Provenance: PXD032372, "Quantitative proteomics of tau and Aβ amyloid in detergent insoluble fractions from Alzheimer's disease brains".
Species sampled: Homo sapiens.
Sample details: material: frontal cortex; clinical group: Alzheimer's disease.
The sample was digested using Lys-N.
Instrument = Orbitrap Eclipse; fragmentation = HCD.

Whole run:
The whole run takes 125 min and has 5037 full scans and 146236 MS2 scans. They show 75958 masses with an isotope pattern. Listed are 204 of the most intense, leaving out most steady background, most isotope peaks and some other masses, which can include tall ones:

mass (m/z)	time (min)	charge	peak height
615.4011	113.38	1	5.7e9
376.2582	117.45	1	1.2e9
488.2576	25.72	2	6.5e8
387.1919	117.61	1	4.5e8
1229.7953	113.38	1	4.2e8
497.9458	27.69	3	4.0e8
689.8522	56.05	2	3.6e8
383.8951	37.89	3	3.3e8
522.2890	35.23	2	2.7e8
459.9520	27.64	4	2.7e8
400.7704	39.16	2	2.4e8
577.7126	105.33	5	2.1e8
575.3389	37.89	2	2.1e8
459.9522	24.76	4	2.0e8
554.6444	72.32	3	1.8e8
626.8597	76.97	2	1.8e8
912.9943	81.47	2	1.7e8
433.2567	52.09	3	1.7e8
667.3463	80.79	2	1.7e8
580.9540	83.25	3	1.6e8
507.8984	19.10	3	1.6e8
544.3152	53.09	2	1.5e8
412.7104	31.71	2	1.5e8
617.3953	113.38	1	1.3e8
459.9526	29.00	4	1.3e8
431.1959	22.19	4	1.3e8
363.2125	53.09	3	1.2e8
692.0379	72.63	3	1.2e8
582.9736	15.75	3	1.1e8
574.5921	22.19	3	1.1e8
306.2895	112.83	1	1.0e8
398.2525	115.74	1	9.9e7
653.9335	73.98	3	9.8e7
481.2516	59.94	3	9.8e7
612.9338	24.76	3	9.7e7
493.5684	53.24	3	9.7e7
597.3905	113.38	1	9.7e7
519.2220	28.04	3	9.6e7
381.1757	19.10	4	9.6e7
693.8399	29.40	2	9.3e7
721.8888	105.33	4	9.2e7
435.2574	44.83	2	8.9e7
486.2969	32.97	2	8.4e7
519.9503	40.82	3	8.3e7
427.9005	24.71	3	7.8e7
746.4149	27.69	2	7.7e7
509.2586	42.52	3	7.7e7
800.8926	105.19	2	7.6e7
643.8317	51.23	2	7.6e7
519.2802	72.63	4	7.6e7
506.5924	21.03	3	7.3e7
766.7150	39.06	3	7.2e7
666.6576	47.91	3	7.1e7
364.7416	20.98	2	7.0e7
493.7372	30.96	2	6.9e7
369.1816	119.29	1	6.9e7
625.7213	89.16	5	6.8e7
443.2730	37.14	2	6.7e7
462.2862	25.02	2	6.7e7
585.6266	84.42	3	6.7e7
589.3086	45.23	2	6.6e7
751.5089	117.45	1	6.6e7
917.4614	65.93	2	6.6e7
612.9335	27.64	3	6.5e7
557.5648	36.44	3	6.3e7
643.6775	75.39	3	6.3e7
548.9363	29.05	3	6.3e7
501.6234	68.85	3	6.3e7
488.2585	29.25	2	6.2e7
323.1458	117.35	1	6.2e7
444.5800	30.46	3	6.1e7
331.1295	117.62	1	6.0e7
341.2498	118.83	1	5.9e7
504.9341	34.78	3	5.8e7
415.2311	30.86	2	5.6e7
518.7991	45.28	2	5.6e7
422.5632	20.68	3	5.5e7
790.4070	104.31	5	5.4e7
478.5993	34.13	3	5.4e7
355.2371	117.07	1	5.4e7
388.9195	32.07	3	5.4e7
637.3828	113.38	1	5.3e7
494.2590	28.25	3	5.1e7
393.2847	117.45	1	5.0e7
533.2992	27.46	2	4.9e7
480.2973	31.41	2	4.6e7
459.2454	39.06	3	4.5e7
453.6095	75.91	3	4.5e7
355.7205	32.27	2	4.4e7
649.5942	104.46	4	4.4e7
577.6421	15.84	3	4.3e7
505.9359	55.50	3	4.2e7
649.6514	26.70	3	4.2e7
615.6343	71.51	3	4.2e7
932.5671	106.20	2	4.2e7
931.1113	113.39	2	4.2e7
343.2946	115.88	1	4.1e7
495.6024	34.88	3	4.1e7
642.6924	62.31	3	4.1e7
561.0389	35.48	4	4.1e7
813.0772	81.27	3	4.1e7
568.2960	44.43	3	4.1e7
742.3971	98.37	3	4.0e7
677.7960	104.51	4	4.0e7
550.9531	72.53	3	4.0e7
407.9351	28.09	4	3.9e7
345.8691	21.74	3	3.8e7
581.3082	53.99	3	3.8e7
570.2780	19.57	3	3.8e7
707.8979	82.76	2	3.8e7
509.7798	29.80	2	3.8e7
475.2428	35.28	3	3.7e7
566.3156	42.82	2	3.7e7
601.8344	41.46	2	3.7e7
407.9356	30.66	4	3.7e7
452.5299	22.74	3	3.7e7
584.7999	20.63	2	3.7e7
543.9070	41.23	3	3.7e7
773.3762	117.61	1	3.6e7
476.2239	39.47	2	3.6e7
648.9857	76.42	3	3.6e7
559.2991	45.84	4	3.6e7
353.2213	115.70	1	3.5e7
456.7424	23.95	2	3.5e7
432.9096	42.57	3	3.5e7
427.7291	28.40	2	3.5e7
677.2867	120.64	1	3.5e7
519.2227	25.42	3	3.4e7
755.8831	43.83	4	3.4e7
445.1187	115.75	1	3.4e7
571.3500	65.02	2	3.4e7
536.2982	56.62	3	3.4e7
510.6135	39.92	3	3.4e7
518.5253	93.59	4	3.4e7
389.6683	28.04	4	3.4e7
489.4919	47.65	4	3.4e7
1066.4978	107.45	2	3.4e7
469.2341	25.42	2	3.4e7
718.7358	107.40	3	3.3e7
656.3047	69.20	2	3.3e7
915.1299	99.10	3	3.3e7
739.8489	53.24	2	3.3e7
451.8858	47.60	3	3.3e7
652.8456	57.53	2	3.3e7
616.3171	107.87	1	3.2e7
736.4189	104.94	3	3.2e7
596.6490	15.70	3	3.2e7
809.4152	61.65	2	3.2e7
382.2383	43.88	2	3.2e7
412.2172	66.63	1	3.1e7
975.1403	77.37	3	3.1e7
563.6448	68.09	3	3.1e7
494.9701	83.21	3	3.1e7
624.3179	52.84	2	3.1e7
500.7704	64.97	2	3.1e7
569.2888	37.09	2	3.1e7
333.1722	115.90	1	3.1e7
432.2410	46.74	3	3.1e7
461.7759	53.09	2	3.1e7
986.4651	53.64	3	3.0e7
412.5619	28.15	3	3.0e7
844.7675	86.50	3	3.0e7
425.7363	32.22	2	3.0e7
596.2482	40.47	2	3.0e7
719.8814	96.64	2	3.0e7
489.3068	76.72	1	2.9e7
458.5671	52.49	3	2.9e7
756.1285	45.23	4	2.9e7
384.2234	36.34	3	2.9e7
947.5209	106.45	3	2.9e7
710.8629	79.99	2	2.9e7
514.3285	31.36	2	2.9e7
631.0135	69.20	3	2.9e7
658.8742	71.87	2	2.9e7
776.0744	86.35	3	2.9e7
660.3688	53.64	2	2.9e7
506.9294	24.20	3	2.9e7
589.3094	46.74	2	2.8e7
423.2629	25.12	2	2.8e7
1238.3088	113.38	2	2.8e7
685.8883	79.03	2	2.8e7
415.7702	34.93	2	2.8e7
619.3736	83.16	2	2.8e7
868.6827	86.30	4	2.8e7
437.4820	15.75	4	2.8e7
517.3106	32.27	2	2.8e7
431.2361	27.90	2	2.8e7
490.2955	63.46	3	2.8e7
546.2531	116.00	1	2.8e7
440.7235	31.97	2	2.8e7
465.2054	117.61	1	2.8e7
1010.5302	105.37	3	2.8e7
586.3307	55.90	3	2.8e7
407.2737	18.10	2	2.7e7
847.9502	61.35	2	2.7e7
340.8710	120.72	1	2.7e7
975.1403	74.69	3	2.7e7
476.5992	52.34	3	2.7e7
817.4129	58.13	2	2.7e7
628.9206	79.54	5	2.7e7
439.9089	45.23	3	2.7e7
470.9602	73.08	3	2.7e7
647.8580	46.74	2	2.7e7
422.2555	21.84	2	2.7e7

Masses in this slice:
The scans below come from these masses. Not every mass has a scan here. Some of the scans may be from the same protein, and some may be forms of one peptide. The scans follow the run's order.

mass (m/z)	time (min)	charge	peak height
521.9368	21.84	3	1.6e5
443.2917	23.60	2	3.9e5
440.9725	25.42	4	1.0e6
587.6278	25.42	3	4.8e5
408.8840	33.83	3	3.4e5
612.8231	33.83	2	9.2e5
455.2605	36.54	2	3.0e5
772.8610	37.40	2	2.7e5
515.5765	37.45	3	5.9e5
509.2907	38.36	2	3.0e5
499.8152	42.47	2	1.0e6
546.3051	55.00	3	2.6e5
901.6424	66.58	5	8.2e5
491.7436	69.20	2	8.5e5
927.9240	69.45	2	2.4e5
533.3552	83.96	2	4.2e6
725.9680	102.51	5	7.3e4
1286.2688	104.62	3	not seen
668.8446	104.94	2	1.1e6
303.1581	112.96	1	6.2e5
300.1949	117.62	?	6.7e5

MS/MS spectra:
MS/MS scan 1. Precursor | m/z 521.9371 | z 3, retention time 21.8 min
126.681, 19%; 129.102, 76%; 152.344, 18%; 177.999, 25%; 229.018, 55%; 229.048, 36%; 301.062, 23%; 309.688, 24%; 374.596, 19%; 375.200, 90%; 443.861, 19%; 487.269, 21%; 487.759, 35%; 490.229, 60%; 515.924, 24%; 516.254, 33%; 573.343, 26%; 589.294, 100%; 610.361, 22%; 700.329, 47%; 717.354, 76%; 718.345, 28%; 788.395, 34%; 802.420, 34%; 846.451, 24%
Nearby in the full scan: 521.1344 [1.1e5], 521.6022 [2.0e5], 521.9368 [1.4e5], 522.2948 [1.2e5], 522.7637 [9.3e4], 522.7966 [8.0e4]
Top hit: KRM(ox)IETAQVDERA with an M+1 precursor 0.90
Source protein: Ras-related protein Rab-21 (RAB21, Q9UL25)
Matched peaks: 589.29 (y5), 375.20 (y3), 717.35 (y6), 490.23 (y4), 700.33 (y6-NH3), 487.76 (b8^2), 788.40 (y7), 516.25 (parent-NH3^3 13C), 846.45 (b7), 515.92 (parent-NH3^3)

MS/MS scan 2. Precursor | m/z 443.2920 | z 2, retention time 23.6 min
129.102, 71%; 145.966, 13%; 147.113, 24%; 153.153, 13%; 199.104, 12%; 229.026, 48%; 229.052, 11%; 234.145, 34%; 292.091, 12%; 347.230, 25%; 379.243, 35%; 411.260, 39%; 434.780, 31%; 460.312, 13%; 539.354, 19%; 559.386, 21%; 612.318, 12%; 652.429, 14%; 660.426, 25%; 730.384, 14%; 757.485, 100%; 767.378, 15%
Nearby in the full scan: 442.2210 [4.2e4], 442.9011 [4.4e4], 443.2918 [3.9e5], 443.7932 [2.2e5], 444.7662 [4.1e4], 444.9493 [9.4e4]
Top hit: KPTVIISK 0.99
Source protein: Myelin P2 protein (PMP2, P02689)
Matched peaks: 757.49 (y7), 129.10 (y1-H2O), 411.26 (PTVI internal), 379.24 (y7^2), 234.15 (y2), 434.78 (parent-NH3^2), 347.23 (y3), 660.43 (y6), 147.11 (y1), 559.39 (y5), 539.35 (b5), 652.43 (b6), 460.31 (y4)

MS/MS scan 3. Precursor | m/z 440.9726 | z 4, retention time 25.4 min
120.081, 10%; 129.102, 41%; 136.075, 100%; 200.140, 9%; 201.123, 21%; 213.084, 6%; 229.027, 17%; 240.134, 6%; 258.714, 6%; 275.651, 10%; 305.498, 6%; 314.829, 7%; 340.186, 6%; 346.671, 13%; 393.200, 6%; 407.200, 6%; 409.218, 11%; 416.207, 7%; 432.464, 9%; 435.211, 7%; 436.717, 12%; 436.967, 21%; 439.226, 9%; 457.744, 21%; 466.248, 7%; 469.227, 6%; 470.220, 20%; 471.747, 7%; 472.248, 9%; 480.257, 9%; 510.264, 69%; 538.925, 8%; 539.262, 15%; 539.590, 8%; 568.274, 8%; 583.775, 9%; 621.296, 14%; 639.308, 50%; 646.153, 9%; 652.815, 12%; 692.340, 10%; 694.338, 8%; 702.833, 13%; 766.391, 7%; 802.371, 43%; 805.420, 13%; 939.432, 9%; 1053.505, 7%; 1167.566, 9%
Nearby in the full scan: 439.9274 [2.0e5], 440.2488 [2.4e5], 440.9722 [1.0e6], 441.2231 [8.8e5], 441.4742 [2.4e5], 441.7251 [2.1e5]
Top hit: KEVTHNIHYETYRA 0.99
Source protein: Neuronal-specific septin-3 (SEPTIN3, Q9UH03)
Matched peaks: 136.08 (immonium Y), 510.26 (y4), 639.31 (y5), 802.37 (y6), 436.97 (parent-NH3^4 13C), 201.12 (VT internal), 470.22 (y7^2), 621.30 (y5-H2O), 346.67 (b6-NH3^2), 805.42 (b7-NH3), 702.83 (y11^2), 436.72 (parent-NH3^4), 409.22 (y3), 692.34 (b6-NH3), 939.43 (y7), 583.78 (y9^2), 480.26 (b8^2), 471.75 (b8-NH3^2), 435.21 (y10^3), 340.19 (b3-NH3), 240.13 (b2-H2O)

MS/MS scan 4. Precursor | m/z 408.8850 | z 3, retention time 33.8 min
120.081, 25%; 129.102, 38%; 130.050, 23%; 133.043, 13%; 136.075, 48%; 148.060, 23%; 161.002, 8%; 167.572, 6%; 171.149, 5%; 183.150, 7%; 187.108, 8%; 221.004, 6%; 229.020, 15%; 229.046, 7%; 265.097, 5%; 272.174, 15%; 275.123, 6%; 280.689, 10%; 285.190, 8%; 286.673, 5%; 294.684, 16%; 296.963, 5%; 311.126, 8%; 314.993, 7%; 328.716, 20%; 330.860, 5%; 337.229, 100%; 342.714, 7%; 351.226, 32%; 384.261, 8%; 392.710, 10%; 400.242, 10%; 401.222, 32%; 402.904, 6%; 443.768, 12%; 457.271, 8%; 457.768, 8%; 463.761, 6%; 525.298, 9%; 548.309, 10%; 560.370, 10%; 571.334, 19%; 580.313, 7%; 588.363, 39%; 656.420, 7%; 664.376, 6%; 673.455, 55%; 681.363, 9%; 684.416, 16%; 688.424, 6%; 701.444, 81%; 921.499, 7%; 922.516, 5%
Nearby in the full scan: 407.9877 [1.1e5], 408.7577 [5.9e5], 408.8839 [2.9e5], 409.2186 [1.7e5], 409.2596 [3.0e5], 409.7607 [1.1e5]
Top hit: KGVVC(cam)TRIYE 0.99
Source protein: Myelin P2 protein (PMP2, P02689)
Matched peaks: 136.08 (immonium Y), 401.22 (b7^2), 148.06 (y1), 130.05 (y1-H2O), 133.04 (immonium C(cam)), 392.71 (b7-NH3^2), 681.36 (y5), 311.13 (y2), 285.19 (b3), 457.77 (b8^2), 384.26 (b4), 580.31 (y4)

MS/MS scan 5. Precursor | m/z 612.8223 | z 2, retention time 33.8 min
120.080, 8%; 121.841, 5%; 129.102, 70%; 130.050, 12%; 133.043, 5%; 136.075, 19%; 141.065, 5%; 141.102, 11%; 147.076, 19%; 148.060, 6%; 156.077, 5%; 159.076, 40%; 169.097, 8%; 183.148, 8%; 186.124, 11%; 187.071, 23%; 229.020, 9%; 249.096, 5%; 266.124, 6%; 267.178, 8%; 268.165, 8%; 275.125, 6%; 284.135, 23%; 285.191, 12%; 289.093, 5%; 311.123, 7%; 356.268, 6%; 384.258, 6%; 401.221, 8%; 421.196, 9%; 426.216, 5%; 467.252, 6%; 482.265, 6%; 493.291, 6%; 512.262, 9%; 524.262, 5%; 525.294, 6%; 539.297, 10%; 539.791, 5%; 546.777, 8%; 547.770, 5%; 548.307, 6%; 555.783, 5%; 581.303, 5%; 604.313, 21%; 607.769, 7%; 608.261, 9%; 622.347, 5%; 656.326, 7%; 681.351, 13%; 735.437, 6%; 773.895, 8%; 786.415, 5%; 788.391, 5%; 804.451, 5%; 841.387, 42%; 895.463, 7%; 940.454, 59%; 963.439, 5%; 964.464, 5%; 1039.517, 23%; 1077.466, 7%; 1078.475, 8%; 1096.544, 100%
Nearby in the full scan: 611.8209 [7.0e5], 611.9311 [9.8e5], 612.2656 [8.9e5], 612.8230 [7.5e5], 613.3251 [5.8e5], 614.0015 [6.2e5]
Same neutral mass as scan 4, in a different charge state and at about the same time. The peaks in common include scan 4's b3, b4, b7^2, y1, y2 and y5.
Top hit: KGVVC(cam)TRIYE 0.99
Source protein: Myelin P2 protein (PMP2, P02689)
Matched peaks: 1096.54 (y9), 940.45 (y7), 841.39 (y6), 1039.52 (y8), 604.31 (parent-NH3^2), 136.08 (immonium Y), 681.35 (y5), 130.05 (y1-H2O), 285.19 (b3), 186.12 (b2), 539.30 (b9^2), 421.20 (y6^2), 401.22 (b7^2), 268.17 (b3-NH3), 267.18 (b3-H2O), 169.10 (b2-NH3), 311.12 (y2), 148.06 (y1), 356.27 (a4), 384.26 (b4), 133.04 (immonium C(cam))

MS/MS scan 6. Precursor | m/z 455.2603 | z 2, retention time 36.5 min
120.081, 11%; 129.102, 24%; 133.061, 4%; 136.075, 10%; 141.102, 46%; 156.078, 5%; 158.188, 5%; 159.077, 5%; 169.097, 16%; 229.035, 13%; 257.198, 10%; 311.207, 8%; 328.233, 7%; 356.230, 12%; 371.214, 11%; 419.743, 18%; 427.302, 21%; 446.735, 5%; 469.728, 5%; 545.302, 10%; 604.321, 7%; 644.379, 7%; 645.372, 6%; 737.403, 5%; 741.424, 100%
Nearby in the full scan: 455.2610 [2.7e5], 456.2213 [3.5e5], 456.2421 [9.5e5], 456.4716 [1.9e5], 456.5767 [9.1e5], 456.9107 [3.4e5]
Top hit: APPVAERGL 0.99
Source protein: Syntaxin-binding protein 3 (STXBP3, O00186)
Matched peaks: 741.42 (y7), 141.10 (a2), 419.74 (y8^2), 169.10 (b2), 371.21 (y7^2), 545.30 (y5), 644.38 (y6)

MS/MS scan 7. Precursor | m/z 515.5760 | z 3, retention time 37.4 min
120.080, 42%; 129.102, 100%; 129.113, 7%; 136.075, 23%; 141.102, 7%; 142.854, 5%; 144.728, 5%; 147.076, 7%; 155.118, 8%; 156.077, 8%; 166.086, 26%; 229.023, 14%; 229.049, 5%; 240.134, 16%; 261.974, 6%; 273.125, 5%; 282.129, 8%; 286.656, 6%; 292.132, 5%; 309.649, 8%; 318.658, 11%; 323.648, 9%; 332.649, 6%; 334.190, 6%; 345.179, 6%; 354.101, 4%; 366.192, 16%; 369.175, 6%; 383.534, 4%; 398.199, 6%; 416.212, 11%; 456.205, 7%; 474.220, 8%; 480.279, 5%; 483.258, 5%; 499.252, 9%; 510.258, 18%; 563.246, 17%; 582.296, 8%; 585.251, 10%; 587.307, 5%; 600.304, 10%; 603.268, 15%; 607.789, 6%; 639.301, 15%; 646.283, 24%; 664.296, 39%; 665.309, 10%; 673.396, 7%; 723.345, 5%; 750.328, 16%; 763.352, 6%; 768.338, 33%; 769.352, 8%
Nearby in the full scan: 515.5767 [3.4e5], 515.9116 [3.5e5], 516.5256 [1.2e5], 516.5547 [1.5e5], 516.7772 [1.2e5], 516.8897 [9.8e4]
Top hit: KADTM(ox)TLEEKSEF 0.99
Source protein: Neuronal-specific septin-3 (SEPTIN3, Q9UH03)
Matched peaks: 120.08 (immonium F), 664.30 (b6), 768.34 (y6), 166.09 (y1), 646.28 (b6-H2O), 510.26 (y4), 563.25 (b5), 750.33 (y6-H2O), 639.30 (y5), 416.21 (b4), 499.25 (b5-CH4SO), 323.65 (b6-H2O^2), 282.13 (b5^2), 474.22 (EEKS internal), 332.65 (b6^2), 398.20 (b4-H2O), 345.18 (EKS internal), 273.13 (b5-H2O^2)

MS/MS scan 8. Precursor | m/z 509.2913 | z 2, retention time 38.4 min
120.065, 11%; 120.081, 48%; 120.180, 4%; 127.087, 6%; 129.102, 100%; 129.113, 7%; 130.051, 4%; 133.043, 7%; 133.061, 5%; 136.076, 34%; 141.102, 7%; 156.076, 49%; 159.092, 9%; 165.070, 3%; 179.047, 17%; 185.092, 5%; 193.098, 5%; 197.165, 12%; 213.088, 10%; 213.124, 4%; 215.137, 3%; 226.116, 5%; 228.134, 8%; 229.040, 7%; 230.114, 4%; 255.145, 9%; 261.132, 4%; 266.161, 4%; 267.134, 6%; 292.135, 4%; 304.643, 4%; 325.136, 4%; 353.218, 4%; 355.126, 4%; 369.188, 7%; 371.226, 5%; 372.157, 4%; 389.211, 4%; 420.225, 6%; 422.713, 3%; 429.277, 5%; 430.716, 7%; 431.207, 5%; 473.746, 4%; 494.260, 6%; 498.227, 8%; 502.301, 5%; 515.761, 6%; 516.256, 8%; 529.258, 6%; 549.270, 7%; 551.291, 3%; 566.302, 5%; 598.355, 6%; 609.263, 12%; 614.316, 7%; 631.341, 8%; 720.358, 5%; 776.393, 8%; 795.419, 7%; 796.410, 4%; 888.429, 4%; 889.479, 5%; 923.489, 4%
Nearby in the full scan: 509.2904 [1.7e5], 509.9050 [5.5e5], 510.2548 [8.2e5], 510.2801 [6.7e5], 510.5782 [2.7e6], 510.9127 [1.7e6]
Top hit: KLNIEKLC(cam) 0.90
Source protein: Syntaxin-binding protein 3 (STXBP3, O00186)
Matched peaks: 179.05 (y1), 776.39 (y6), 133.04 (immonium C(cam)), 549.27 (y4), 420.23 (y3), 598.36 (b5), 889.48 (y7), 292.14 (y2)

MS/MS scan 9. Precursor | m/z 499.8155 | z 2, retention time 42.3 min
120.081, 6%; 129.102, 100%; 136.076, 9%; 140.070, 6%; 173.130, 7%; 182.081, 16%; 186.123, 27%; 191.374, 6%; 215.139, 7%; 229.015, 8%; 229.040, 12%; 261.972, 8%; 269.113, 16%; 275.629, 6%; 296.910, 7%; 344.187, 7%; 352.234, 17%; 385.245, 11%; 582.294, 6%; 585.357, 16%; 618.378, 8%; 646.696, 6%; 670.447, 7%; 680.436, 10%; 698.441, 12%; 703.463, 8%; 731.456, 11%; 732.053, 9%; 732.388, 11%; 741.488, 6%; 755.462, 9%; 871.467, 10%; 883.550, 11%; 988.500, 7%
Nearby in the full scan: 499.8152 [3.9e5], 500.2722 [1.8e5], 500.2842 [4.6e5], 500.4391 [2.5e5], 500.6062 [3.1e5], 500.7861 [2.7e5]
Top hit: KELTLLGKP 0.99
Source protein: Transcription factor A, mitochondrial (TFAM, Q00059)
Matched peaks: 585.36 (b5), 698.44 (b6), 883.55 (b8), 680.44 (b6-H2O), 755.46 (b7), 670.45 (a6), 741.49 (y7)

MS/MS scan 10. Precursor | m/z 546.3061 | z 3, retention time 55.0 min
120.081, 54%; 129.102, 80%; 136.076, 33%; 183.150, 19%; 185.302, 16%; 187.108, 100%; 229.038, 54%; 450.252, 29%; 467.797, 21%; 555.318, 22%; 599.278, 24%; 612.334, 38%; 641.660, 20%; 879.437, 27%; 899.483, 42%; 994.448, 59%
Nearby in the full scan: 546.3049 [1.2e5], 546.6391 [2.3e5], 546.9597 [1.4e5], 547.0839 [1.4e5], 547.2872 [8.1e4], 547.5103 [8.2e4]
Top hit: KGVREVTEPLNLNPA 0.90
Source protein: N-acylneuraminate cytidylyltransferase (CMAS, Q8NFW8)
Matched peaks: 187.11 (y2), 899.48 (b8), 612.33 (b11^2), 450.25 (b8^2), 555.32 (b10^2)

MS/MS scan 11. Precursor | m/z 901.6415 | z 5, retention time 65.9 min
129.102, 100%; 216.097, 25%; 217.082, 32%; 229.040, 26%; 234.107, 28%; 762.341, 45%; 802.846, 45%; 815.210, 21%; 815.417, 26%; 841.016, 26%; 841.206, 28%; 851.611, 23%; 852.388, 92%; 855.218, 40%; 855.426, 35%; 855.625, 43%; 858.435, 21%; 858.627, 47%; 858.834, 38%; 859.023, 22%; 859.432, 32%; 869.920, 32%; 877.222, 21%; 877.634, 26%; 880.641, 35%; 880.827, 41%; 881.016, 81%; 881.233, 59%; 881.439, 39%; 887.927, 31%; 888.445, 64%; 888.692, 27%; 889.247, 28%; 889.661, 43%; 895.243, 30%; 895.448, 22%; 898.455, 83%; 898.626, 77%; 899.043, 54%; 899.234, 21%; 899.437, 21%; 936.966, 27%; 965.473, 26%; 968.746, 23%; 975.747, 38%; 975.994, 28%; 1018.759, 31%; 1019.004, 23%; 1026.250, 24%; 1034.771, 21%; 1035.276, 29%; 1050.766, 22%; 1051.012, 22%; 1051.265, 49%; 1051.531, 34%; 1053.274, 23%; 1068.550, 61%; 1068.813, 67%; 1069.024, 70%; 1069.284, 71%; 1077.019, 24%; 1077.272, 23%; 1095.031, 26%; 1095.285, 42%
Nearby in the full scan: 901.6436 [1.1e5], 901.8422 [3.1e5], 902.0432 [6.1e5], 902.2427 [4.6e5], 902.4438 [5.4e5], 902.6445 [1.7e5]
Top hit: not identified

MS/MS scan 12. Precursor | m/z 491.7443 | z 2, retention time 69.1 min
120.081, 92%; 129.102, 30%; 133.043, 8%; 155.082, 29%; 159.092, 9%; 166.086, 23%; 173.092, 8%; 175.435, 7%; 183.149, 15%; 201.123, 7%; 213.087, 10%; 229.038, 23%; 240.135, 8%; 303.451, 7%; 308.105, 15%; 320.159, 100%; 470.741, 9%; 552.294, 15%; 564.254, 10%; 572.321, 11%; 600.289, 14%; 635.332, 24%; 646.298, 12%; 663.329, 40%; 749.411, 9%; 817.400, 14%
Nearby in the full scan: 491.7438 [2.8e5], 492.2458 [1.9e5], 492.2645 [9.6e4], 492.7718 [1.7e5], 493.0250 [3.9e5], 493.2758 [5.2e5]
Top hit: KQFC(cam)VPGF 0.90
Source protein: Choline transporter-like protein 2 (SLC44A2, Q8IWA5)
Matched peaks: 320.16 (y3), 120.08 (immonium F), 663.33 (b5), 155.08 (PG internal), 635.33 (a5), 166.09 (y1), 308.11 (FC(cam) internal), 817.40 (b7), 646.30 (b5-NH3), 564.25 (b4), 240.14 (b2-NH3), 133.04 (immonium C(cam))

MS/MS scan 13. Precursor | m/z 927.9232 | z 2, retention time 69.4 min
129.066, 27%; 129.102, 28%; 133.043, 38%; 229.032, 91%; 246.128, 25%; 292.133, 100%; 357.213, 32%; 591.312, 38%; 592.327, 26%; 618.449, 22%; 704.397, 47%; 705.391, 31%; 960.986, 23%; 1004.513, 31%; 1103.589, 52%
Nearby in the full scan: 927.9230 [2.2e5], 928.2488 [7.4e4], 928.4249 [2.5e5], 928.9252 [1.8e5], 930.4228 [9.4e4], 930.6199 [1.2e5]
Top hit: KEVAYLGNEVSDEEC(cam)L 0.90
Source protein: N-acylneuraminate cytidylyltransferase (CMAS, Q8NFW8)
Matched peaks: 292.13 (y2), 1103.59 (b10), 704.40 (b6), 133.04 (immonium C(cam)), 591.31 (b5), 357.21 (b3), 1004.51 (b9)

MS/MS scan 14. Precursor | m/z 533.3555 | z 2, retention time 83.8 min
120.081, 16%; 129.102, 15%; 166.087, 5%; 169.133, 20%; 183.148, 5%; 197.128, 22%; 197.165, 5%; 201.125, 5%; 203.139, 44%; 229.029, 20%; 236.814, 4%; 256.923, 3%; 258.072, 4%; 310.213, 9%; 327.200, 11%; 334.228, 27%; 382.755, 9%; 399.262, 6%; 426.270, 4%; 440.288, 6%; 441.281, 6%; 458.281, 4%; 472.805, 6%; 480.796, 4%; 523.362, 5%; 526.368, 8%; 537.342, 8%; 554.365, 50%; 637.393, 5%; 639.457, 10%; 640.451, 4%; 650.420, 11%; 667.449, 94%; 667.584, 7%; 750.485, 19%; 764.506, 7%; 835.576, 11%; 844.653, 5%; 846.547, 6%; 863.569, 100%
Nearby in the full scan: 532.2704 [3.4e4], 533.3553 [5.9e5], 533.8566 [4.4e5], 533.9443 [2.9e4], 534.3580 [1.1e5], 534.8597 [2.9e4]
Top hit: KVVNIIPVIA 0.99
Source protein: Neuronal-specific septin-3 (SEPTIN3, Q9UH03)
Matched peaks: 863.57 (b8), 667.45 (b6), 554.37 (b5), 203.14 (y2), 334.23 (b6^2), 197.13 (PV internal), 169.13 (PV-CO internal), 835.58 (a8), 650.42 (b6-NH3), 327.20 (VNI internal), 639.46 (a6), 382.76 (b7^2), 310.21 (b3-NH3), 537.34 (b5-NH3), 526.37 (a5), 764.51 (b7), 399.26 (y4), 440.29 (VNII internal), 441.28 (b4), 846.55 (b8-NH3), 426.27 (VVNI internal)

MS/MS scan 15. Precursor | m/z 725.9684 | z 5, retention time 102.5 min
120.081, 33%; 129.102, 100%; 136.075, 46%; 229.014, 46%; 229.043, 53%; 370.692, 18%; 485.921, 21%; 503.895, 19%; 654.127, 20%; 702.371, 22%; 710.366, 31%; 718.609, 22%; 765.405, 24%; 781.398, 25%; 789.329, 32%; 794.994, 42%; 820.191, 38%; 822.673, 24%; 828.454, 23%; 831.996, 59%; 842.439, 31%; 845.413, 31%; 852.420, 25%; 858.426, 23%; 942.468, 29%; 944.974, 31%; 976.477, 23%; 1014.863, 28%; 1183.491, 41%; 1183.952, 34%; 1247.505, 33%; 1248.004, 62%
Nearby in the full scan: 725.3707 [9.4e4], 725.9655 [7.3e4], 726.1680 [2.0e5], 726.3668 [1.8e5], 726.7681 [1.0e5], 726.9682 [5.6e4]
Top hit: no reliable match

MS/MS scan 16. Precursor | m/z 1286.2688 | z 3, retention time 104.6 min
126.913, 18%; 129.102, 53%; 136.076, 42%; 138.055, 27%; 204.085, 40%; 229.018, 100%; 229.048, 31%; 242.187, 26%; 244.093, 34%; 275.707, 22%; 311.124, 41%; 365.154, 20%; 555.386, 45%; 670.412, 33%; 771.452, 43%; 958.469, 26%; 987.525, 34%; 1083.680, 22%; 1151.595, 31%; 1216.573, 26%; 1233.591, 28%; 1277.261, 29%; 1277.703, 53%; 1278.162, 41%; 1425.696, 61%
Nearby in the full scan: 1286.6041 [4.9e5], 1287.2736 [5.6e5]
Top hit: KLTVIDTPGFGDQINNENC(cam)WEPIEKYINEQYE 0.60
Source protein: Neuronal-specific septin-3 (SEPTIN3, Q9UH03), if the peptide is right
Matched peaks: 1425.70 (y11), 555.39 (b5), 771.45 (b7), 136.08 (immonium Y), 311.12 (y2), 670.41 (b6), 242.19 (b2), 1216.57 (b21^2)

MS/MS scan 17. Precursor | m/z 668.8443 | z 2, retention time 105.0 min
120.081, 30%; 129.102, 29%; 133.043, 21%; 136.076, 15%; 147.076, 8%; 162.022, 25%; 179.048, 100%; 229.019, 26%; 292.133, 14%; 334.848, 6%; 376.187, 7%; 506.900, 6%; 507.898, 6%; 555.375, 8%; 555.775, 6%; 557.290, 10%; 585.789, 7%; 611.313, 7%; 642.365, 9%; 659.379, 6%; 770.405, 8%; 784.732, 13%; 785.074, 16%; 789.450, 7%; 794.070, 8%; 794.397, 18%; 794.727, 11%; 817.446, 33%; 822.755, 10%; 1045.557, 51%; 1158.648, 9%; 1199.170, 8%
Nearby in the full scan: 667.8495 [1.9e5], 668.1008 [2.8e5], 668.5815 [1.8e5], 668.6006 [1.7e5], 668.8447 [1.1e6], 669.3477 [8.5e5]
Top hit: KGIEELFLDLC(cam) 0.90
Source protein: Ras-related protein Rab-21 (RAB21, Q9UL25)
Matched peaks: 179.05 (y1), 1045.56 (b9), 817.45 (b7), 120.08 (immonium F), 133.04 (immonium C(cam)), 292.13 (y2), 557.29 (b5), 1158.65 (b10), 789.45 (a7), 376.19 (FLD internal)

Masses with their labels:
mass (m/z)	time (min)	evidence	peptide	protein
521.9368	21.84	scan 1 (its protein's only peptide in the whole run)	KRM(ox)IETAQVDERA with an M+1 precursor	RAB21 (rests on one peptide)
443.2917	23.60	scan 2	KPTVIISK	PMP2
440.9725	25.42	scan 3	KEVTHNIHYETYRA	SEPTIN3
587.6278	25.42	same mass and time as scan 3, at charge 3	KEVTHNIHYETYRA	SEPTIN3
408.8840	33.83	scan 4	KGVVC(cam)TRIYE	PMP2
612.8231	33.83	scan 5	KGVVC(cam)TRIYE	PMP2
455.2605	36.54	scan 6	APPVAERGL	STXBP3
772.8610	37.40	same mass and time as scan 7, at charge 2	KADTM(ox)TLEEKSEF	SEPTIN3
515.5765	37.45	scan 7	KADTM(ox)TLEEKSEF	SEPTIN3
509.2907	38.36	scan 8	KLNIEKLC(cam)	STXBP3
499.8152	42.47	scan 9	KELTLLGKP	TFAM
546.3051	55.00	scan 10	KGVREVTEPLNLNPA	CMAS
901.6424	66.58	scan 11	unknown	-
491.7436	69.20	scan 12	KQFC(cam)VPGF	SLC44A2
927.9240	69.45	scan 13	KEVAYLGNEVSDEEC(cam)L	CMAS
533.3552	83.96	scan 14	KVVNIIPVIA	SEPTIN3
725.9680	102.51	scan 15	unknown	-
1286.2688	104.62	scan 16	KLTVIDTPGFGDQINNENC(cam)WEPIEKYINEQYE (uncertain)	SEPTIN3, if the peptide is right
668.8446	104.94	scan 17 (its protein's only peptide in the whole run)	KGIEELFLDLC(cam)	RAB21 (rests on one peptide)
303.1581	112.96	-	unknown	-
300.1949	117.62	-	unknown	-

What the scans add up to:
- Scans 1 and 17: 2 peptides of Ras-related protein Rab-21 (RAB21, Q9UL25). These scans cover residues 167-190 of its 225 residues.
- Scans 2, 4 and 5: 2 peptides of Myelin P2 protein (PMP2, P02689). These scans cover residues 38-45 and 121-130 of its 132 residues.
- Scans 3, 7 and 14: 3 peptides of Neuronal-specific septin-3 (SEPTIN3, Q9UH03). These scans cover residues 198-220 and 313-326 of its 358 residues. Scan 16 may belong here too.
- Scans 6 and 8: 2 peptides of Syntaxin-binding protein 3 (STXBP3, O00186). These scans cover residues 2-10 and 359-366 of its 592 residues.
- Scans 10 and 13: 2 peptides of N-acylneuraminate cytidylyltransferase (CMAS, Q8NFW8). These scans cover residues 185-199 and 366-381 of its 434 residues.